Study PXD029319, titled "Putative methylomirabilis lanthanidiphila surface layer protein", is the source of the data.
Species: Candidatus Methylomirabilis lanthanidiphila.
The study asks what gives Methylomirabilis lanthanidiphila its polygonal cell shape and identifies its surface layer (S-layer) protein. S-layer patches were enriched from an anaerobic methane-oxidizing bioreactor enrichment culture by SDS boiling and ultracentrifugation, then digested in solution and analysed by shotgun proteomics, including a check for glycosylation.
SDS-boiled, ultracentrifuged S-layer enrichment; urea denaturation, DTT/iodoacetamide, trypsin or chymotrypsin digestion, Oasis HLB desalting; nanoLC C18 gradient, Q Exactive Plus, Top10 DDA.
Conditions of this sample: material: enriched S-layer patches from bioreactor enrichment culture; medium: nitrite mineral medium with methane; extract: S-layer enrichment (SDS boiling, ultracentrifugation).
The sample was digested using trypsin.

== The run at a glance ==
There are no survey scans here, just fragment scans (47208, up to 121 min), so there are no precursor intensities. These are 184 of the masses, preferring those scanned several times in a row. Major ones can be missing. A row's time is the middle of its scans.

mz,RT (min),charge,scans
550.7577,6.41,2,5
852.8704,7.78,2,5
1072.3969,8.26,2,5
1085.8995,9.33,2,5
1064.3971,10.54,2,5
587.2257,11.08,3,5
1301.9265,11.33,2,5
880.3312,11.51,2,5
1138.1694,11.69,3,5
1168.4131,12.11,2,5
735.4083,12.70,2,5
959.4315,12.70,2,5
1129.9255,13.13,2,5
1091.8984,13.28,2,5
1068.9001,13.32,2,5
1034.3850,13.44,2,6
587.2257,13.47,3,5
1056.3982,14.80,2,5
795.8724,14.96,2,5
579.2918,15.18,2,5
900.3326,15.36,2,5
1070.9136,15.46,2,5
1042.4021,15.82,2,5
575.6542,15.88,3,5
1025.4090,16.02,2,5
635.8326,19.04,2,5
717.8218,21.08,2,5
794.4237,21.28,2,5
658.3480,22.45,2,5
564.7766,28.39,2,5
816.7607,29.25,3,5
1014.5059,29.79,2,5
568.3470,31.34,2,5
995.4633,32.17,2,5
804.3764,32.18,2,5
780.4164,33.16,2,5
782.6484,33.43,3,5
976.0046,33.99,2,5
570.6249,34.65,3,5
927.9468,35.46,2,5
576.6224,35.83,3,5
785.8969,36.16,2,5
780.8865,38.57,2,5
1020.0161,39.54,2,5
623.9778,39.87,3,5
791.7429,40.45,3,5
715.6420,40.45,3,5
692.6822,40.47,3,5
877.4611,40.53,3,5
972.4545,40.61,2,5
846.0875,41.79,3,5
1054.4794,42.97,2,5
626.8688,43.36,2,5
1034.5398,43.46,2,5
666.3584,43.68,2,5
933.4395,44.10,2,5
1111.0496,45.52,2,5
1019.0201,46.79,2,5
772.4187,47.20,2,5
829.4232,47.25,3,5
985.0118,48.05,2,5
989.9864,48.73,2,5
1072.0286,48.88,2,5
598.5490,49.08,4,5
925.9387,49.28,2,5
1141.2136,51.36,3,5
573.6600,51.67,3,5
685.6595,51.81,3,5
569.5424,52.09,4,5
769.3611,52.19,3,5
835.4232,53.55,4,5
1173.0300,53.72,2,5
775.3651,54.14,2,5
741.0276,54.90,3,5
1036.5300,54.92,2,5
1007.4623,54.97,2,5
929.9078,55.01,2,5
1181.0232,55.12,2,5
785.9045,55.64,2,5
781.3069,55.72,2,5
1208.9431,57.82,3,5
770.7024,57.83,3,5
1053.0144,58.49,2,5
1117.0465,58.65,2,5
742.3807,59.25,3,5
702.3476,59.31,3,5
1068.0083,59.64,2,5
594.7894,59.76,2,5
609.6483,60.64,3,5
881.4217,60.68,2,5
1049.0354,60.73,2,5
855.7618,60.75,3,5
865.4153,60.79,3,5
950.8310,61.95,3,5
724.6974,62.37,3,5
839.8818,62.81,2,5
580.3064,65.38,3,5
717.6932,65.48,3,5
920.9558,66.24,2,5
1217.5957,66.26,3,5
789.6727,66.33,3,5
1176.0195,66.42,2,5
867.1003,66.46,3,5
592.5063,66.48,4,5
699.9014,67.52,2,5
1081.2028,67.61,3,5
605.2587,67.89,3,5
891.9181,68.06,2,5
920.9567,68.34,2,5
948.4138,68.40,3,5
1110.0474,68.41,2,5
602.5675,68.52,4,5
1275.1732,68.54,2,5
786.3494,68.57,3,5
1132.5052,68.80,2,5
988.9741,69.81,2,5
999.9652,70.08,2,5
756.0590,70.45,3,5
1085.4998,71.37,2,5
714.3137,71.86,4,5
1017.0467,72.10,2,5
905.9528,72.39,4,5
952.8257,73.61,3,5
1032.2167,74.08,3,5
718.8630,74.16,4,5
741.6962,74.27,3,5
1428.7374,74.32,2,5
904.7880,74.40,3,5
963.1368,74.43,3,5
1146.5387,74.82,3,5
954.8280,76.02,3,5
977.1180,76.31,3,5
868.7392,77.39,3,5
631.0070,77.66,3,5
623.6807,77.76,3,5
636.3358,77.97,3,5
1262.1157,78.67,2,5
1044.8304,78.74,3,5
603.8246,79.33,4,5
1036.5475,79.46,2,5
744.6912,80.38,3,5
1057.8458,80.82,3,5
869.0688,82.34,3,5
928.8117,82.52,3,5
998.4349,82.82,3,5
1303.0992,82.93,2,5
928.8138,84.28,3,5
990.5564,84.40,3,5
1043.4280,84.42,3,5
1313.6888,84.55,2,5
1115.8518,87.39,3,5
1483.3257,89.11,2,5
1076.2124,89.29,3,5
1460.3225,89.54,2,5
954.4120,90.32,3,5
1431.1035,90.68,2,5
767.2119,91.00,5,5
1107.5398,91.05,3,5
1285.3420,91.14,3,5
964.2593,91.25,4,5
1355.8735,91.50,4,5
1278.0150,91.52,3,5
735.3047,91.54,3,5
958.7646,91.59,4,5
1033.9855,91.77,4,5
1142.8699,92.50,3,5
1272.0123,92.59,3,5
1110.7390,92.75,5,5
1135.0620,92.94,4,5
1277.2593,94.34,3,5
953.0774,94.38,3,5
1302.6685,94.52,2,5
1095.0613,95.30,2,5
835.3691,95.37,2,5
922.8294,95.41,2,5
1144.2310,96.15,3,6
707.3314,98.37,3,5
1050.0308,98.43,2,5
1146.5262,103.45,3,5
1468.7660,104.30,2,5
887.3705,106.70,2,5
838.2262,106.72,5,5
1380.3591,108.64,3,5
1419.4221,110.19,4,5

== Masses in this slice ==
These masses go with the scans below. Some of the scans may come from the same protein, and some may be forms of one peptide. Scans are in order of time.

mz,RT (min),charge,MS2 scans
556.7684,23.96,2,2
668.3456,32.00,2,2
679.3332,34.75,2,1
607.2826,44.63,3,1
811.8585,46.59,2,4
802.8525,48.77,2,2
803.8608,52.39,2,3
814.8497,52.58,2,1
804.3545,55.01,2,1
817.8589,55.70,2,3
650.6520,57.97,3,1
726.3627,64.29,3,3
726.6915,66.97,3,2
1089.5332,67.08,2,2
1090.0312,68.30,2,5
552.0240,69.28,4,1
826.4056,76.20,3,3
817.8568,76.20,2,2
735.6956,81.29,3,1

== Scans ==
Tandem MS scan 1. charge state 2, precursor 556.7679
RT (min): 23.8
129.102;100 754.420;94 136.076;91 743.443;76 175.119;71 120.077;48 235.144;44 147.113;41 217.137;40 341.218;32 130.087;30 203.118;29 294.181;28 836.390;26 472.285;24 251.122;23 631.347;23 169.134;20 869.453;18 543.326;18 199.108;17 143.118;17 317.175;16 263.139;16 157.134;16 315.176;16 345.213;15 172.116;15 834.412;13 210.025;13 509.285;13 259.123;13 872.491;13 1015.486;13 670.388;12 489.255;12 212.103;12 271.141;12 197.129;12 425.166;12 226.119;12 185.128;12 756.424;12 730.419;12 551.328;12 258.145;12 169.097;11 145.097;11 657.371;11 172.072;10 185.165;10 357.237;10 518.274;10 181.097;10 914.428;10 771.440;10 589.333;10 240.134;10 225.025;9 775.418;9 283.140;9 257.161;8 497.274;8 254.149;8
Fragment annotation: y1-H2O (129.102), y1-NH3 (130.087), imm. Y (136.076), y1 (147.113), b2-H2O (181.097), b2 (199.108), y2-H2O (257.161), y2-NH3 (258.145), y7 (914.428), y8 (1015.486)
Suggested sequence: PTYEEAFQK
Confidence: 0.60
Close rivals: none close

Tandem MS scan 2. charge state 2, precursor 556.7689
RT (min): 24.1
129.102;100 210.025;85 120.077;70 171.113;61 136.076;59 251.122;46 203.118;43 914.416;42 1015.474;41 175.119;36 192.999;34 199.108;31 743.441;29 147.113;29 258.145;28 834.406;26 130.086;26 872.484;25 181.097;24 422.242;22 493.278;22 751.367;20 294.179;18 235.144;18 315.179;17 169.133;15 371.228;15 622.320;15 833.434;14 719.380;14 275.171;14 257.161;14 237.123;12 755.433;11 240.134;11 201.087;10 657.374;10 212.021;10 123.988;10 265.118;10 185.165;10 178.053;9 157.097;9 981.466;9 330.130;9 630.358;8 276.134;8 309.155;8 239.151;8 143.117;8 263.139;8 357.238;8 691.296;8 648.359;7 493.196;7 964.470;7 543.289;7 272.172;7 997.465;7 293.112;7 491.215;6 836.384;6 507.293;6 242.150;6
Fragment annotation: y1-H2O (129.102), y1-NH3 (130.086), imm. Y (136.076), y1 (147.113), a2 (171.113), b2-H2O (181.097), b2 (199.108), y2-H2O (257.161), y2-NH3 (258.145), y2 (275.171), int EEA (330.130), y3 (422.242), b4 (491.215), int YEEA (493.196), y4 (493.278), y5 (622.320), b6 (691.296), y6 (751.367), y8-H2O (997.465), y8 (1015.474)
Suggested sequence: PTYEEAFQK
Confidence: 0.99
Close rivals: none close

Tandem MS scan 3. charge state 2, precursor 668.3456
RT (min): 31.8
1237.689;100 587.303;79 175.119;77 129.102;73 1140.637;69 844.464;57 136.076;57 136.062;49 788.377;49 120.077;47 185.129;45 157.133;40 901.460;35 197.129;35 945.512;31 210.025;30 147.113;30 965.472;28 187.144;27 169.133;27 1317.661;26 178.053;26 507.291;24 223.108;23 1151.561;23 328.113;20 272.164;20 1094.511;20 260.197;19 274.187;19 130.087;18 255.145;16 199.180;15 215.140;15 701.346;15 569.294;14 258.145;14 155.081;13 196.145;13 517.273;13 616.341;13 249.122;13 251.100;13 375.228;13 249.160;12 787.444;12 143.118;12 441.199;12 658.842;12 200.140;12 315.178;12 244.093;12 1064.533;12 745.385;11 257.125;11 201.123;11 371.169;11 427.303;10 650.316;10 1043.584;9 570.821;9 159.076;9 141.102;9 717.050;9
Fragment annotation: y1-H2O (129.102), y1-NH3 (130.087), imm. Y (136.076), y1 (147.113), a2 (157.133), b2 (185.129), y2 (260.197), b3 (272.164), int PDD (328.113), y3 (375.228), int PDDI (441.199), y5-H2O (569.294), y5 (587.303), y6 (701.346), y7 (788.377), y8 (901.460), y9 (1064.533), y10 (1151.561)
Suggested sequence: IASYISNPDDIK
Confidence: 0.99
Close rivals: none close

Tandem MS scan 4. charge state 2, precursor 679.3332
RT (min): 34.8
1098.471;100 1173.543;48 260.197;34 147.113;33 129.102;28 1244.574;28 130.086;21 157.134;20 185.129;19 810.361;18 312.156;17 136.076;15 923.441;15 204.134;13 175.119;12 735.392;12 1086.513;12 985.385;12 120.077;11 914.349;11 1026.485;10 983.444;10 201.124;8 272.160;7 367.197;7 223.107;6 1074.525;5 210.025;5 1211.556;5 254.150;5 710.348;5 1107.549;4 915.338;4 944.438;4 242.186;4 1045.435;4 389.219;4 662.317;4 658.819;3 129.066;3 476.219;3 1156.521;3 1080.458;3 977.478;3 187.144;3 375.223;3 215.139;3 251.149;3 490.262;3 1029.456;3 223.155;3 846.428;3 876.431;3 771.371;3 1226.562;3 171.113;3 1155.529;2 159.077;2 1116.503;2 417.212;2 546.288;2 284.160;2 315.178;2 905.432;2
Relative to scan 3, this peptide measures about 21.98 Da heavier. Shared peaks include that scan's b2, b3, y1, y2 and y3. Moved by the same mass: that scan's y7 to 810.361, y8 to 923.441, y9 to 1086.513, y10 to 1173.543.
Fragment annotation: y1-H2O (129.102), y1-NH3 (130.086), imm. Y (136.076), y1 (147.113), a2 (157.134), int AS (159.077), b2 (185.129), int IS (201.124), y2-H2O (242.186), b3-H2O (254.150), y2 (260.197), b3 (272.160), y3 (375.223), b4-H2O (417.212), y7 (810.361), b8 (846.428), y8-H2O (905.432), y8 (923.441), b9 (983.444), b10-H2O (1080.458), y9 (1086.513), b10 (1098.471), y10-H2O (1155.529), y10-NH3 (1156.521), y10 (1173.543), b11 (1211.556), y11-H2O (1226.562), y11 (1244.574)
Suggested sequence: IASYISNPDDIK, carrying a sodium ion in place of a proton (+21.982 Da) at an undetermined site
Confidence: 0.90
Close rivals: none close

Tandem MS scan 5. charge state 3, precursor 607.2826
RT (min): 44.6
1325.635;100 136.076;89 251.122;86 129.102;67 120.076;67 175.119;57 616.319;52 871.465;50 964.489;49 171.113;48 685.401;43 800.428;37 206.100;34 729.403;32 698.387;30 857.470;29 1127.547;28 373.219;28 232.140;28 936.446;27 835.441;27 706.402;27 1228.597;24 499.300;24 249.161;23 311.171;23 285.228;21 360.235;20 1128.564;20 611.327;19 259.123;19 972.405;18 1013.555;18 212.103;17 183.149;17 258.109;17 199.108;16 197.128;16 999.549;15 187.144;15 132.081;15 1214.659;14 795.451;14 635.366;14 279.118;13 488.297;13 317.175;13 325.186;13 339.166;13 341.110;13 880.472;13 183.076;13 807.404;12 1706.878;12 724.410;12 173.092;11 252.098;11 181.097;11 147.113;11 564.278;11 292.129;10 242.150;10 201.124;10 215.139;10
Fragment annotation: imm. Y (136.076), y1 (175.119), y2 (232.140), a2 (251.122), b2 (279.118), y3 (360.235), y4 (488.297), y9(2+) (564.278), y5 (635.366), y6 (706.402), y7 (835.441), y8 (964.489), y9 (1127.547), y10 (1228.597), y11 (1325.635)
Suggested sequence: MFTDPTYEEAFQKGR
Confidence: 0.99
Close rivals: none close

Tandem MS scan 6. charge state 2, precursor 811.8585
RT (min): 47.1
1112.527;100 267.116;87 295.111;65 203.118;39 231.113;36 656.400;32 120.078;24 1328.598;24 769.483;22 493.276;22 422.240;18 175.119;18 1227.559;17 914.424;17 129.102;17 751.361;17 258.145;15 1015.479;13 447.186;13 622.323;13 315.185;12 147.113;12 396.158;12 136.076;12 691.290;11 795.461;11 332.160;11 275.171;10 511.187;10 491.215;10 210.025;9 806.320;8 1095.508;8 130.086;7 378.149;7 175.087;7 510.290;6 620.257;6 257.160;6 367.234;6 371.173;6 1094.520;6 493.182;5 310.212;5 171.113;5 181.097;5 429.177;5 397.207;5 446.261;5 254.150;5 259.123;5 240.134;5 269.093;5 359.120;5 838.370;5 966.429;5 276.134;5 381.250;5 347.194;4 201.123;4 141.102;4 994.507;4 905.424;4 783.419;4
Against scan 2, this peptide measures about 510.18 Da heavier. Recurring here: scan 2's y1, y2, y3, y4, y5, y6 and y8.
Fragment annotation: y1-H2O (129.102), y1-NH3 (130.086), imm. Y (136.076), y1 (147.113), b2-CH4SO (231.113), y2-H2O (257.160), y2-NH3 (258.145), a2 (267.116), y2 (275.171), int FQ (276.134), b2 (295.111), b3-CH4SO (332.160), b3-H2O (378.149), b3 (396.158), y3 (422.240), b4-CH4SO (447.186), int PTYE (491.215), y4 (493.276), b4 (511.187), int PTYEE (620.257), y5 (622.323), int PTYEEA (691.290), y6 (751.361), y7 (914.424), y8 (1015.479), y9-H2O (1094.520), y9-NH3 (1095.508), y9 (1112.527), y10 (1227.559), y11 (1328.598)
Suggested sequence: M(ox)FTDPTYEEAFQK
Confidence: 0.99
Close rivals: none close

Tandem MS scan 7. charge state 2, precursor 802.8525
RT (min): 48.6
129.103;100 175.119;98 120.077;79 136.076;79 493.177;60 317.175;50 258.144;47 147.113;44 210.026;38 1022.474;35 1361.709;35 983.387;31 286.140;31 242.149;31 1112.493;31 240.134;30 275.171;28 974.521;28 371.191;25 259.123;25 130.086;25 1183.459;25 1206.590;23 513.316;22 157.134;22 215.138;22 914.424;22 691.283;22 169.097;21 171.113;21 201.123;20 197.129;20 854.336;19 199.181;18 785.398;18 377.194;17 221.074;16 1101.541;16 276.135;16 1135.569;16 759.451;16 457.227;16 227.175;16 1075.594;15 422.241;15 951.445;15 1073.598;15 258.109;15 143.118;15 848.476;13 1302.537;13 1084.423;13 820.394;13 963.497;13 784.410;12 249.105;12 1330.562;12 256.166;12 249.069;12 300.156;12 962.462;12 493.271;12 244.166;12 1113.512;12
Fragment annotation: y1-H2O (129.103), y1-NH3 (130.086), imm. Y (136.076), y1 (147.113), y2-NH3 (258.144), y2 (275.171), y3 (422.241), b4 (493.177), y4 (493.271), b6 (691.283), b7 (854.336), y7 (914.424), b8 (983.387), b10 (1183.459)
Suggested sequence: M(ox)FT(-h2o)DPTYEEAFQK
Confidence: 0.35
Close rivals: M(ox)FTD(-h2o)PTYEEAFQK (confidence 0.35); M(ox)FTDPT(-h2o)YEEAFQK (confidence 0.15)

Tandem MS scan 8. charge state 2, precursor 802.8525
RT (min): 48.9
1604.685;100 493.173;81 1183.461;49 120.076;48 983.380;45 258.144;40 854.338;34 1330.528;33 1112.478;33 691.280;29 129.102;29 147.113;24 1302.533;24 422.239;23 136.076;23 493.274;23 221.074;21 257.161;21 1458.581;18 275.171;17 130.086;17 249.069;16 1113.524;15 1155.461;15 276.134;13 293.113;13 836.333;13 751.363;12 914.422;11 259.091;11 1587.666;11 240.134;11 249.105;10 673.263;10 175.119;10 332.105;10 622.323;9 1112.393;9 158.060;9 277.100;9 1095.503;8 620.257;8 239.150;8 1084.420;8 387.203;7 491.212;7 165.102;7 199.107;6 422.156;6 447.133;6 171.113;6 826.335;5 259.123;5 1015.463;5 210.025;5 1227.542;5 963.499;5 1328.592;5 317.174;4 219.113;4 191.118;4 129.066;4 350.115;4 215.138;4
Fragment annotation: nothing assigned
Suggested sequence: unknown

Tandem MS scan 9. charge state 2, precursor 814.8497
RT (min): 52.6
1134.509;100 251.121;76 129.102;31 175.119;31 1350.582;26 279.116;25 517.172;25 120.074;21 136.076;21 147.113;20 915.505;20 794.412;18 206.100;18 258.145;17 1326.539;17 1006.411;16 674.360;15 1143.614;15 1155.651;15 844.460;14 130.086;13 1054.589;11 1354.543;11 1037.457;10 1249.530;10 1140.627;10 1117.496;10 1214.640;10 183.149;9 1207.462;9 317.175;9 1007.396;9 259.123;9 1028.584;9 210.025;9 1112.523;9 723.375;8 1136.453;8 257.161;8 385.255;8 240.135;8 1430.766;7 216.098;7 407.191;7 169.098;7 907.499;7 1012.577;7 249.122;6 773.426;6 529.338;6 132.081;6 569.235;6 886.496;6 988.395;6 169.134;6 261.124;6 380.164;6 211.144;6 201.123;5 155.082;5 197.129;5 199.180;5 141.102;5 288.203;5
Against scan 5, the neutral mass is about 191.14 Da lighter. Shared peaks include that scan's b2. Shifted by that mass: scan 5's y10 to 1037.457 (y8 here), y11 to 1134.509 (y9 here).
Fragment annotation: y1-H2O (129.102), y1-NH3 (130.086), imm. Y (136.076), y1 (147.113), int FT (249.122), a2 (251.121), y2-H2O (257.161), y2-NH3 (258.145), b2 (279.116), b3 (380.164), y8 (1037.457), y9 (1134.509), b10 (1207.462), y10 (1249.530), y11 (1350.582)
Suggested sequence: MFTDPTYEEAFQK, carrying a sodium ion in place of a proton (+21.982 Da) at an undetermined site
Confidence: 0.90
Close rivals: none close

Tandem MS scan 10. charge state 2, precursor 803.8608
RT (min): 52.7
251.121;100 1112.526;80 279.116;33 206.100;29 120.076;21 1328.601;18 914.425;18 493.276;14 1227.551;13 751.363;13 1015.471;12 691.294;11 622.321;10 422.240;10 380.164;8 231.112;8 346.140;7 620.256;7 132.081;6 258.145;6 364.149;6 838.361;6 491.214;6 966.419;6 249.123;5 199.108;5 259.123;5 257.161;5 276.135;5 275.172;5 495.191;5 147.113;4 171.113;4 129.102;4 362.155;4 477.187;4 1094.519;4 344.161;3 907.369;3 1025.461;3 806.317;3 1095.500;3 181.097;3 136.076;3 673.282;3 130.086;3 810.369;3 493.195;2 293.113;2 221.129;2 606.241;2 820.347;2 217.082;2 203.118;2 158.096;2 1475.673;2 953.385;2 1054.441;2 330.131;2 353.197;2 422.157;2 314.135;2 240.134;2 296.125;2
Relative to scan 6, the neutral mass is about 16.00 Da lighter. The peaks in common include scan 6's y4, y5, y6, y7, y8, y9, y10 and y11. Shifted by that mass: scan 6's b2 to 279.116, b3 to 380.164, b4 to 495.191.
Fragment annotation: y1-H2O (129.102), y1-NH3 (130.086), imm. Y (136.076), y1 (147.113), int PT-CO (171.113), int PT-H2O (181.097), int PT (199.108), int TD (217.082), int FT-CO (221.129), int FT-H2O (231.112), int FT (249.123), a2 (251.121), y2-H2O (257.161), y2-NH3 (258.145), y2 (275.172), int FQ (276.135), b2 (279.116), int YE (293.113), int TDP-H2O (296.125), int TDP (314.135), int EEA (330.131), int FTD-H2O (346.140), b3-H2O (362.155), int FTD (364.149), b3 (380.164), int YEE (422.157), y3 (422.240), int PTYE (491.214), int YEEA (493.195), y4 (493.276), b4 (495.191), int PTYEE (620.256), y5 (622.321), int PTYEEA (691.294), y6 (751.363), y7 (914.425), y8 (1015.471), y9-H2O (1094.519), y9-NH3 (1095.500), y9 (1112.526), y10 (1227.551), y11 (1328.601), y12 (1475.673)
Suggested sequence: MFTDPTYEEAFQK
Confidence: 0.99
Close rivals: none close

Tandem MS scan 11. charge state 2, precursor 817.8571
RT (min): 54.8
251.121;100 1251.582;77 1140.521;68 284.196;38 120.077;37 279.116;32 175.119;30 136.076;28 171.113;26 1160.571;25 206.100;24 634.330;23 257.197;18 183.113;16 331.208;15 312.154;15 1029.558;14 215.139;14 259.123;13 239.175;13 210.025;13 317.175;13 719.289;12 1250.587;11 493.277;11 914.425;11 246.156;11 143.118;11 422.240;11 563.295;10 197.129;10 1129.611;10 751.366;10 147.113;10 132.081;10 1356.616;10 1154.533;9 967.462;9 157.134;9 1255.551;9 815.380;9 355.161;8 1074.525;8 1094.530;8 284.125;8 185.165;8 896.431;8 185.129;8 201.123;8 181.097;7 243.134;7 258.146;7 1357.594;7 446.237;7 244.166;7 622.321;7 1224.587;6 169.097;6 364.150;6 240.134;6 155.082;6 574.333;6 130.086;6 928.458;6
Compared with scan 10, the neutral mass is about 27.99 Da heavier. Shared peaks include scan 10's b2, y1, y3, y4, y5, y6 and y7. Moved by the same mass: scan 10's y9 to 1140.521, y10 to 1255.551.
Fragment annotation: y1-NH3 (130.086), imm. Y (136.076), y1 (147.113), a2 (251.121), y2-NH3 (258.146), b2 (279.116), int FTD (364.150), y3 (422.240), y4 (493.277), y5 (622.321), int PT(fo)YEEA (719.289), y6 (751.366), y7 (914.425), y9 (1140.521), y10 (1255.551)
Suggested sequence: MFTDPT(fo)YEEAFQK
Confidence: 0.85
Close rivals: none close

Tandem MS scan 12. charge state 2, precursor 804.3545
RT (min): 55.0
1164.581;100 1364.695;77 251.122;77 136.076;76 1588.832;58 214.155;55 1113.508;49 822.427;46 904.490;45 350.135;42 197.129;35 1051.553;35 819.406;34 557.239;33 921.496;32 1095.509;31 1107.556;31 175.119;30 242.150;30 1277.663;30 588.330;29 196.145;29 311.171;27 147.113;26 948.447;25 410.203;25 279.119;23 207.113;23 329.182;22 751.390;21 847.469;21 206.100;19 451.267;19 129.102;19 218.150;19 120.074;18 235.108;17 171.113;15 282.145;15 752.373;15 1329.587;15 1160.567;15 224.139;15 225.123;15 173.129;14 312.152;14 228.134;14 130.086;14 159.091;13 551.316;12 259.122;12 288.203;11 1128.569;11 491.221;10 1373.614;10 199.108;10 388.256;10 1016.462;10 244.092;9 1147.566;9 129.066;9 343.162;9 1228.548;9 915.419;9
Against scan 10, the neutral mass is about 0.99 Da heavier. Recurring here: that scan's b2 and y1. Shifted by that mass: scan 10's y7 to 915.419, y8 to 1016.462, y9 to 1113.508, y10 to 1228.548, y11 to 1329.587.
Fragment annotation: y1-H2O (129.102), y1-NH3 (130.086), imm. Y (136.076), y1 (147.113), a2 (251.122), b2 (279.119), y7 (915.419), y8 (1016.462), y9-H2O (1095.509), y9 (1113.508), y10 (1228.548), y11 (1329.587)
Suggested sequence: MFTDPTYEEAFQ(deam)K
Confidence: 0.85
Close rivals: none close

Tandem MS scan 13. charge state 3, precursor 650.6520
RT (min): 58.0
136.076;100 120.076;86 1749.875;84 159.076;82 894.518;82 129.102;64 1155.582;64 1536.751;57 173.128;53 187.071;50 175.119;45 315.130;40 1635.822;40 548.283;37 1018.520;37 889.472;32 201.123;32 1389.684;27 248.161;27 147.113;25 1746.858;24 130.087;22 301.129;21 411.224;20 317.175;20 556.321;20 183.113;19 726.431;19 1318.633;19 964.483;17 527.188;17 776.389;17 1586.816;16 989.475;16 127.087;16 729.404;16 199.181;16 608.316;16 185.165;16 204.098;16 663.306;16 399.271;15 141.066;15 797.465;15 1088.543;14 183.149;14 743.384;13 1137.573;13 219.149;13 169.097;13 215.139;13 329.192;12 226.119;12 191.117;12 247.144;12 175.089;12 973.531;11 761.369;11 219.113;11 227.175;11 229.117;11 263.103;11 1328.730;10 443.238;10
Fragment annotation: y1-H2O (129.102), y1-NH3 (130.087), imm. Y (136.076), y1 (147.113), a2 (159.076), b2 (187.071), int FA-CO (191.117), int LI-CO (199.181), int ID-CO (201.123), int FA (219.113), int VF-CO (219.149), int LI (227.175), int ID (229.117), int VF (247.144), y2 (248.161), int YH (301.129), b3 (315.130), y3 (411.224), y4 (548.283), y5 (663.306), b13-H2O(2+) (761.369), y6 (776.389), y7 (889.472), y8 (1018.520), y9-H2O (1137.573), y9 (1155.582), y10 (1318.633), y11 (1389.684), y12 (1536.751), y13 (1635.822), y14-NH3 (1746.858)
Suggested sequence: DAQVFAYHELIDHYTK
Confidence: 0.99
Close rivals: none close

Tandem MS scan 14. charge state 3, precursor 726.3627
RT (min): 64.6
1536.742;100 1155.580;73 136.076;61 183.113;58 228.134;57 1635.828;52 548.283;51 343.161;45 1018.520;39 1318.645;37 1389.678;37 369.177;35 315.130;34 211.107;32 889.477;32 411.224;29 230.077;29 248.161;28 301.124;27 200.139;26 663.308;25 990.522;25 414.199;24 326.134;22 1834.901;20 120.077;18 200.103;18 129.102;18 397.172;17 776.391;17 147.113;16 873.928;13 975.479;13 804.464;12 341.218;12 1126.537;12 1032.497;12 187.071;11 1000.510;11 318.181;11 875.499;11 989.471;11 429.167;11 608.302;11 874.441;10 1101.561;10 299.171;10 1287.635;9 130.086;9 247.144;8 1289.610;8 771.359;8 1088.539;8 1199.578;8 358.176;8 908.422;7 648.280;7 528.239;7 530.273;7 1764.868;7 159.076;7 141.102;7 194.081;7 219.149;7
Compared with scan 13, the neutral mass is about 227.13 Da heavier. Recurring here: that scan's y6, y7, y8, y9, y10, y11, y12 and y13. Moved by the same mass: that scan's b2 to 414.199 (b4 here).
Fragment annotation: y1-H2O (129.102), y1-NH3 (130.086), imm. Y (136.076), y1 (147.113), int DA-CO (159.076), int DA (187.071), int AQ (200.103), a2 (200.139), b2-NH3 (211.107), int VF-CO (219.149), b2 (228.134), int ND (230.077), int VF (247.144), y2 (248.161), int AQV (299.171), int DAQ (315.130), int VFA (318.181), b3-NH3 (326.134), b3 (343.161), b4-NH3 (397.172), y3 (411.224), b4 (414.199), y4-H2O (530.273), y4 (548.283), y5 (663.308), b7-NH3 (771.359), y6 (776.391), y14-NH3(2+) (873.928), y7 (889.477), y16(2+) (975.479), y8-H2O (1000.510), y8 (1018.520), y17(2+) (1032.497), y9 (1155.580), y10 (1318.645), y11 (1389.678), y12 (1536.742), y13 (1635.828), y15 (1834.901)
Suggested sequence: LNDAQVFAYHELIDHYTK
Confidence: 0.99
Close rivals: none close

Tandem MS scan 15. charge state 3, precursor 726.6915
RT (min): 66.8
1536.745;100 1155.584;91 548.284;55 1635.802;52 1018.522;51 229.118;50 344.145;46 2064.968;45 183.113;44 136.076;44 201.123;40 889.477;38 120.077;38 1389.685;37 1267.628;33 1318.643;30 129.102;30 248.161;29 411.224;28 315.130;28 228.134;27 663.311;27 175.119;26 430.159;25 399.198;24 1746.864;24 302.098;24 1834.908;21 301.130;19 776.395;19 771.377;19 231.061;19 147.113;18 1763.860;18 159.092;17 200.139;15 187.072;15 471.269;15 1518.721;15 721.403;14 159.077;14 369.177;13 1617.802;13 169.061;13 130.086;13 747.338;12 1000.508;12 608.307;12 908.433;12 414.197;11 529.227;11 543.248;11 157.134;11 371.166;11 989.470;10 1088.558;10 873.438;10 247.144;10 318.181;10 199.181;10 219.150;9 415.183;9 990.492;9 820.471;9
Against scan 14, the neutral mass is about 0.99 Da heavier. The peaks in common include that scan's y6, y7, y8, y9, y10, y11, y12 and y15. Moved by the same mass: scan 14's b2 to 229.118, b3 to 344.145, b4 to 415.183.
Fragment annotation: y1-H2O (129.102), y1-NH3 (130.086), imm. Y (136.076), y1 (147.113), int DA-CO (159.077), int DA (187.072), int QV-CO (200.139), a2 (201.123), int VF-CO (219.150), int QV (228.134), b2 (229.118), int N(deam)D (231.061), int VF (247.144), y2 (248.161), int YH (301.130), int N(deam)DA (302.098), int DAQ (315.130), int VFA (318.181), b3 (344.145), y3 (411.224), int DAQV (414.197), b4 (415.183), int N(deam)DAQ (430.159), y4 (548.284), y5 (663.311), y6 (776.395), y14-H2O(2+) (873.438), y7 (889.477), y8-H2O (1000.508), y8 (1018.522), y9 (1155.584), y10 (1318.643), y11 (1389.685), y12 (1536.745), y13-H2O (1617.802), y14-NH3 (1746.864), y15 (1834.908), y17 (2064.968)
Suggested sequence: LN(deam)DAQVFAYHELIDHYTK
Confidence: 0.98
Close rivals: none close

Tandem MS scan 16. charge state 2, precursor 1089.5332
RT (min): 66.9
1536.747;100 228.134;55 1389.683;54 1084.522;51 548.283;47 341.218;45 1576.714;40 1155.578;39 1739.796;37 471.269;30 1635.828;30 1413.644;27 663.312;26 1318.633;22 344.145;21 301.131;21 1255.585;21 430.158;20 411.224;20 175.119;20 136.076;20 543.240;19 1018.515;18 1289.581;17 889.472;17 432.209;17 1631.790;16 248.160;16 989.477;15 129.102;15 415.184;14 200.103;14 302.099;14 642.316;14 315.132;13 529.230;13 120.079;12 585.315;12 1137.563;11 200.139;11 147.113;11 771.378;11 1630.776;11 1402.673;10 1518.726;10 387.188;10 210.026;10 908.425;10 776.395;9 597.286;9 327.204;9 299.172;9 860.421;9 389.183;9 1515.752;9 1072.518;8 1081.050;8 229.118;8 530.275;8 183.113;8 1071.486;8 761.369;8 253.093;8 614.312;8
Same neutral mass as scan 15, in a different charge state and at about the same time. Shared peaks include that scan's y5, y6, y7, y8, y9, y10, y11 and y12.
Fragment annotation: imm. F (120.079), y1-H2O (129.102), imm. Y (136.076), y1 (147.113), int AQ (200.103), int QV-CO (200.139), int QV (228.134), b2 (229.118), y2 (248.160), int DH (253.093), int AQV (299.172), int YH (301.131), int N(deam)DA (302.099), int DAQ (315.132), b3 (344.145), a4 (387.188), y3 (411.224), b4 (415.184), int N(deam)DAQ (430.158), y4-H2O (530.275), b5 (543.240), y4 (548.283), a6 (614.312), b6 (642.316), y5 (663.312), b7-H2O (771.378), y6 (776.395), b8 (860.421), y7 (889.472), y8 (1018.515), y9-H2O (1137.563), y9 (1155.578), b11 (1289.581), y10 (1318.633), y11 (1389.683), b12 (1402.673), b13 (1515.752), y12-H2O (1518.726), y12 (1536.747), b14 (1630.776), b14 isotope (1631.790), y13 (1635.828)
Suggested sequence: LN(deam)DAQVFAYHELIDHYTK
Confidence: 0.95
Close rivals: none close

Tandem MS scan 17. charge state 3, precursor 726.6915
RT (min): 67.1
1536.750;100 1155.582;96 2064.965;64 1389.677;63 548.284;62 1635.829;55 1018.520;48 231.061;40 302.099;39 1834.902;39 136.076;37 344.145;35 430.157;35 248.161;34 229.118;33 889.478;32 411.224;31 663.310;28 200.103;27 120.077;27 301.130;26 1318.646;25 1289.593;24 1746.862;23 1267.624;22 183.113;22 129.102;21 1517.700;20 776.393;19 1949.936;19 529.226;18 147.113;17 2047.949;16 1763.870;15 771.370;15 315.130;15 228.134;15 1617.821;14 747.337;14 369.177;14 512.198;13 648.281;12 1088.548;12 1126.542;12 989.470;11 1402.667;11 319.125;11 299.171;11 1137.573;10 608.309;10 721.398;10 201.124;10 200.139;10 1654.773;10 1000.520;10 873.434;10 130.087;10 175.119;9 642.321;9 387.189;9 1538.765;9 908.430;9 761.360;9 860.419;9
The same precursor as scan 15 and at about the same time. The peaks in common include that scan's y7, y8, y9, y10, y11, y12, y15 and y17.
Fragment annotation: y1-H2O (129.102), y1-NH3 (130.087), imm. Y (136.076), y1 (147.113), int AQ (200.103), int QV-CO (200.139), a2 (201.124), int QV (228.134), b2 (229.118), int N(deam)D (231.061), y2 (248.161), int AQV (299.171), int YH (301.130), int N(deam)DA (302.099), int DAQ (315.130), b3 (344.145), y3 (411.224), int N(deam)DAQ (430.157), y4 (548.284), y5 (663.310), b7-H2O (771.370), y6 (776.393), b8 (860.419), y14-H2O(2+) (873.434), y7 (889.478), y8-H2O (1000.520), y8 (1018.520), y9-H2O (1137.573), y9 (1155.582), b11 (1289.593), y10 (1318.646), y11 (1389.677), b12 (1402.667), y12 (1536.750), y13-H2O (1617.821), y13 (1635.829), y14-NH3 (1746.862), y14 (1763.870), y15 (1834.902), y16 (1949.936), y17-NH3 (2047.949), y17 (2064.965)
Suggested sequence: LN(deam)DAQVFAYHELIDHYTK
Confidence: 0.98
Close rivals: none close

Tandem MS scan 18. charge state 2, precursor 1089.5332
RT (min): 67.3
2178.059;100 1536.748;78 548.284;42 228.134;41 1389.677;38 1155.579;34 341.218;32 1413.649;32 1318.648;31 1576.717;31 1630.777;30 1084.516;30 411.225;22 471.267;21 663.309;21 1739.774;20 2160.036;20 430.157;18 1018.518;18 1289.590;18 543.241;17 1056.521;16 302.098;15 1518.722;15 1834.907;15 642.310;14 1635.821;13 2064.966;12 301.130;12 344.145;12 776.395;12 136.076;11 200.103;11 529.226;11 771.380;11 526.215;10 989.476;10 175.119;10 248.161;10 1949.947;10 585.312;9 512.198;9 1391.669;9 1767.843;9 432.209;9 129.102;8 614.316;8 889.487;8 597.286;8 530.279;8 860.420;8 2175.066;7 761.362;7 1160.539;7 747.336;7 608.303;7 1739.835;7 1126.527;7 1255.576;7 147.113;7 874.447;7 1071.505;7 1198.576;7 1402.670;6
The same precursor as scan 16 and at about the same time. Recurring here: scan 16's y6, y7, y8, y9, y10, y11, y12 and y13.
Fragment annotation: y1-H2O (129.102), imm. Y (136.076), y1 (147.113), int AQ (200.103), int QV (228.134), y2 (248.161), int YH (301.130), int N(deam)DA (302.098), b3 (344.145), y3 (411.225), int N(deam)DAQ (430.157), b5-NH3 (526.215), y4-H2O (530.279), b5 (543.241), y4 (548.284), a6 (614.316), b6 (642.310), y5 (663.309), y6 (776.395), b8 (860.420), y7 (889.487), y8 (1018.518), y9 (1155.579), b10 (1160.539), b11 (1289.590), y10 (1318.648), y11 (1389.677), b12 (1402.670), y12-H2O (1518.722), y12 (1536.748), b14 (1630.777), y13 (1635.821), a15 (1739.835), b15 (1767.843), y15 (1834.907), y16 (1949.947), y17 (2064.966), prec (2178.059)
Suggested sequence: LN(deam)DAQVFAYHELIDHYTK
Confidence: 0.70
Close rivals: none close

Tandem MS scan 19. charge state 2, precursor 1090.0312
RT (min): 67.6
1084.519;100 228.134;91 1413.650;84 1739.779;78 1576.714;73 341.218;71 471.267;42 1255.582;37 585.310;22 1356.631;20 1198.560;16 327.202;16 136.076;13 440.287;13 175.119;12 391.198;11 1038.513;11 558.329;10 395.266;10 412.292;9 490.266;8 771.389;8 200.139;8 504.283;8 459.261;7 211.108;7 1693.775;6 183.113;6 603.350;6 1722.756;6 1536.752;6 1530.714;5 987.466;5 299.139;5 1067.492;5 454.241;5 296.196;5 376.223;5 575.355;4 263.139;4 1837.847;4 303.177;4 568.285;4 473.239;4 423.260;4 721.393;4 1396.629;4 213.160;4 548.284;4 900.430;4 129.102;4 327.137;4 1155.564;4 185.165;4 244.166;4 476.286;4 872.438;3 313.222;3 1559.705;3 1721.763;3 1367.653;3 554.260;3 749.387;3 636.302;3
Fragment annotation: y1-H2O (129.102), imm. Y (136.076), a2 (200.139), b2-NH3 (211.108), b2 (228.134), y4 (548.284), b13-H2O(2+) (749.387), y7-NH3 (872.438), y9 (1155.564), y12 (1536.752)
Suggested sequence: LNDAQ(deam)VFAYHELIDHYTK at M+1
Confidence: 0.15
Close rivals: GFADRIYEAAGPYGRTFMR at M+1 (confidence 0.10)

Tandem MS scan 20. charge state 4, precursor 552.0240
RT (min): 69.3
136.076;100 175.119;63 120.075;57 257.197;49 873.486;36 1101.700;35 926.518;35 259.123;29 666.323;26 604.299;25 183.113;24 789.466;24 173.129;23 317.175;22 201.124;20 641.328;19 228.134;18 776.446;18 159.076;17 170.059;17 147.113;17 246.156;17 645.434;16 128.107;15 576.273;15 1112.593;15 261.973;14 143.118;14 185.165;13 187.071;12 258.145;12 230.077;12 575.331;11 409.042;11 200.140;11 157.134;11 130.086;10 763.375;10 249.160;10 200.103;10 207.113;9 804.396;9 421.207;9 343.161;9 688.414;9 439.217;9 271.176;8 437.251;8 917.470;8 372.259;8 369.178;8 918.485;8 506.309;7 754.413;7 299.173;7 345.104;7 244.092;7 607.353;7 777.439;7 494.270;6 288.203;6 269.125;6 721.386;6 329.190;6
Fragment annotation: y1-NH3 (130.086), imm. Y (136.076), y1 (147.113), a2 (200.140), b2 (228.134), y2-H2O (258.145), int AQV (299.173), b3 (343.161), y3-H2O (421.207), y3 (439.217), y4 (576.273), b6 (641.328), y6 (804.396), y7 (917.470)
Suggested sequence: LNDAQVFAYHELIDHYT(fo)K
Confidence: 0.40
Close rivals: none close

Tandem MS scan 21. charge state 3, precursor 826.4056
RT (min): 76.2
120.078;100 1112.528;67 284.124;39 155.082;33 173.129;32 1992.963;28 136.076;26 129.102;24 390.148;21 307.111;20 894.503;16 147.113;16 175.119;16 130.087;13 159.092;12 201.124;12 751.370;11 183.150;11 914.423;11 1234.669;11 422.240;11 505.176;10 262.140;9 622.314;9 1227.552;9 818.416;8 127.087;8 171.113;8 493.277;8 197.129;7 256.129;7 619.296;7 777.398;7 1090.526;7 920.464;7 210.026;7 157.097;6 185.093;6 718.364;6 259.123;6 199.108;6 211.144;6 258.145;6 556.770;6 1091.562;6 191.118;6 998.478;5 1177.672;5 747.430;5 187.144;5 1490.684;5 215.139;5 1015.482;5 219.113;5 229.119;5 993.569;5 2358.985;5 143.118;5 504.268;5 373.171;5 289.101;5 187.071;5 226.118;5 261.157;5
Compared with scan 10, the neutral mass is about 870.49 Da heavier. Recurring here: scan 10's y3, y4, y5, y6, y7, y8, y9 and y10.
Fragment annotation: imm. F (120.078), y1-H2O (129.102), y1-NH3 (130.087), imm. Y (136.076), y1 (147.113), y2-NH3 (258.145), y3 (422.240), y4 (493.277), y9(2+) (556.770), y5 (622.314), y6 (751.370), y7 (914.423), y8 (1015.482), y9 (1112.528), y10 (1227.552)
Suggested sequence: LIDHYTKMFTDPTYEEAFQK
Confidence: 0.90
Close rivals: none close

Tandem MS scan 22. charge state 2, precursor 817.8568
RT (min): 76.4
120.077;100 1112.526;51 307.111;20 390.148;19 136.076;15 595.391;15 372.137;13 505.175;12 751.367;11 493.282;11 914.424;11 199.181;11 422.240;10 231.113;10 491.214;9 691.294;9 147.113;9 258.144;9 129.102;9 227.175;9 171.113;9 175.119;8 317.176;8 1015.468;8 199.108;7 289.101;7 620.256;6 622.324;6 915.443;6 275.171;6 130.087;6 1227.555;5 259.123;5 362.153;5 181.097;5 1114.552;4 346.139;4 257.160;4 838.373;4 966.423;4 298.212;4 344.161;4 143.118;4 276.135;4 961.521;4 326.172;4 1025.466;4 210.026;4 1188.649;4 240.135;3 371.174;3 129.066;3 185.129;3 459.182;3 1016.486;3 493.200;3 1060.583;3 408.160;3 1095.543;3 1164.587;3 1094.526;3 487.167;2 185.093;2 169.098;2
Same precursor as scan 11, but 22 min later. A modification may sit on another residue here, which would move the fragments between the two sites. The peaks in common include that scan's y1, y3, y4, y5, y6 and y7.
Fragment annotation: y1-H2O (129.102), y1-NH3 (130.087), imm. Y (136.076), y1 (147.113), int PT-CO (171.113), int PT-H2O (181.097), int PT (199.108), y2-H2O (257.160), y2-NH3 (258.144), y2 (275.171), int FQ (276.135), b2-H2O (289.101), b2 (307.111), b3-H2O (390.148), b3 (408.160), y3 (422.240), int PTYE (491.214), y4 (493.282), b4-H2O (505.175), int PTYEE (620.256), y5 (622.324), int PTYEEA (691.294), y6 (751.367), y7 (914.424), y8 (1015.468), y9-H2O (1094.526), y9 (1112.526), y10 (1227.555)
Suggested sequence: (fo)-MFTDPTYEEAFQK
Confidence: 0.80
Close rivals: none close

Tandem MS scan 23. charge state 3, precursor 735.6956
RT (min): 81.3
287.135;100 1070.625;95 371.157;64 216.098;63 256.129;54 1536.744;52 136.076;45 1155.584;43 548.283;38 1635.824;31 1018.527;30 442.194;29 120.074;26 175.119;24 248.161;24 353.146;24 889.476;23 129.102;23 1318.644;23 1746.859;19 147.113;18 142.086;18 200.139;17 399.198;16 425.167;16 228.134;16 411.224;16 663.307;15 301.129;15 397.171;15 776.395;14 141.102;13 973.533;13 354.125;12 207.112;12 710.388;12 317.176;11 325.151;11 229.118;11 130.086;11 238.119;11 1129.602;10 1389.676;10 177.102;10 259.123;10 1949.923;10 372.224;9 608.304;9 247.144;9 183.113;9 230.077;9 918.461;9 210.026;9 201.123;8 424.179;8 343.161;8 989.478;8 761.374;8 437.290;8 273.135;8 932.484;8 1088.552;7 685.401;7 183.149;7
Against scan 14, the neutral mass is about 28.00 Da heavier. Shared peaks include scan 14's y6, y7, y8, y9, y10, y11, y12 and y13. Moved by the same mass: that scan's b2 to 256.129, b3 to 371.157, b4 to 442.194.
Fragment annotation: y1-H2O (129.102), y1-NH3 (130.086), imm. Y (136.076), b1 (142.086), y1 (147.113), int ID-CO (201.123), a2 (228.134), int ID (229.118), int ND (230.077), b2-H2O (238.119), int VF (247.144), y2 (248.161), b2 (256.129), int YH-CO (273.135), int YH (301.129), a3 (343.161), b3-H2O (353.146), b3-NH3 (354.125), b3 (371.157), y3 (411.224), b4-H2O (424.179), b4-NH3 (425.167), b4 (442.194), y4 (548.283), y5 (663.307), y6 (776.395), y7 (889.476), y8 (1018.527), y9 (1155.584), y10 (1318.644), y11 (1389.676), y12 (1536.744), y13 (1635.824), y14-NH3 (1746.859), y16 (1949.923)
Suggested sequence: (fo)-LNDAQVFAYHELIDHYTK
Confidence: 0.70
Close rivals: none close

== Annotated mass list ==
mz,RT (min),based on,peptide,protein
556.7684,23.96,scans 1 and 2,PTYEEAFQK,Nitric-oxide reductase (A0A564ZL33)
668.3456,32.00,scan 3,IASYISNPDDIK,Nitric-oxide reductase (A0A564ZL33)
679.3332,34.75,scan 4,"IASYISNPDDIK plus a sodium ion in place of a proton (+21.982 Da), site not determined",Nitric-oxide reductase (A0A564ZL33)
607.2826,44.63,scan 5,MFTDPTYEEAFQKGR,Nitric-oxide reductase (A0A564ZL33)
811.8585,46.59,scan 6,M(ox)FTDPTYEEAFQK,Nitric-oxide reductase (A0A564ZL33)
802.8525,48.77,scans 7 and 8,M(ox)FT(-h2o)DPTYEEAFQK (site uncertain),Nitric-oxide reductase (A0A564ZL33)
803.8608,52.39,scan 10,MFTDPTYEEAFQK,Nitric-oxide reductase (A0A564ZL33)
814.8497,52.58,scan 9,MFTDPTYEEAFQK with a sodium ion in place of a proton (+21.982 Da); the site is not settled,Nitric-oxide reductase (A0A564ZL33)
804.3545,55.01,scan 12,MFTDPTYEEAFQ(deam)K,Nitric-oxide reductase (A0A564ZL33)
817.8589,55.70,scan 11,MFTDPT(fo)YEEAFQK,Nitric-oxide reductase (A0A564ZL33)
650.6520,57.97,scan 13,DAQVFAYHELIDHYTK,Nitric-oxide reductase (A0A564ZL33)
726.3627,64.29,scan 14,LNDAQVFAYHELIDHYTK,Nitric-oxide reductase (A0A564ZL33)
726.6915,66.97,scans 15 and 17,LN(deam)DAQVFAYHELIDHYTK,Nitric-oxide reductase (A0A564ZL33)
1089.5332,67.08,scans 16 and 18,LN(deam)DAQVFAYHELIDHYTK,Nitric-oxide reductase (A0A564ZL33)
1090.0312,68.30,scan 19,LNDAQ(deam)VFAYHELIDHYTK at M+1 (only a guess),"Nitric-oxide reductase (A0A564ZL33), if the peptide is right"
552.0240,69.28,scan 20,LNDAQVFAYHELIDHYT(fo)K (only a guess),"Nitric-oxide reductase (A0A564ZL33), if the peptide is right"
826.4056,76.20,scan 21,LIDHYTKMFTDPTYEEAFQK,Nitric-oxide reductase (A0A564ZL33)
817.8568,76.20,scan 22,(fo)-MFTDPTYEEAFQK (uncertain),"Nitric-oxide reductase (A0A564ZL33), if the peptide is right"
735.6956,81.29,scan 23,(fo)-LNDAQVFAYHELIDHYTK (uncertain),"Nitric-oxide reductase (A0A564ZL33), if the peptide is right"

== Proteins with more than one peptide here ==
- Scans 2, 3, 4, 5, 6, 7, 9, 10, 11, 12, 13, 14, 15, 16, 17 and 21: 7 peptides of Nitric-oxide reductase (MELA_02434, A0A564ZL33). These scans cover residues 164-208 of its 813 residues. Scans 1, 18, 19, 20, 22 and 23 may belong here too.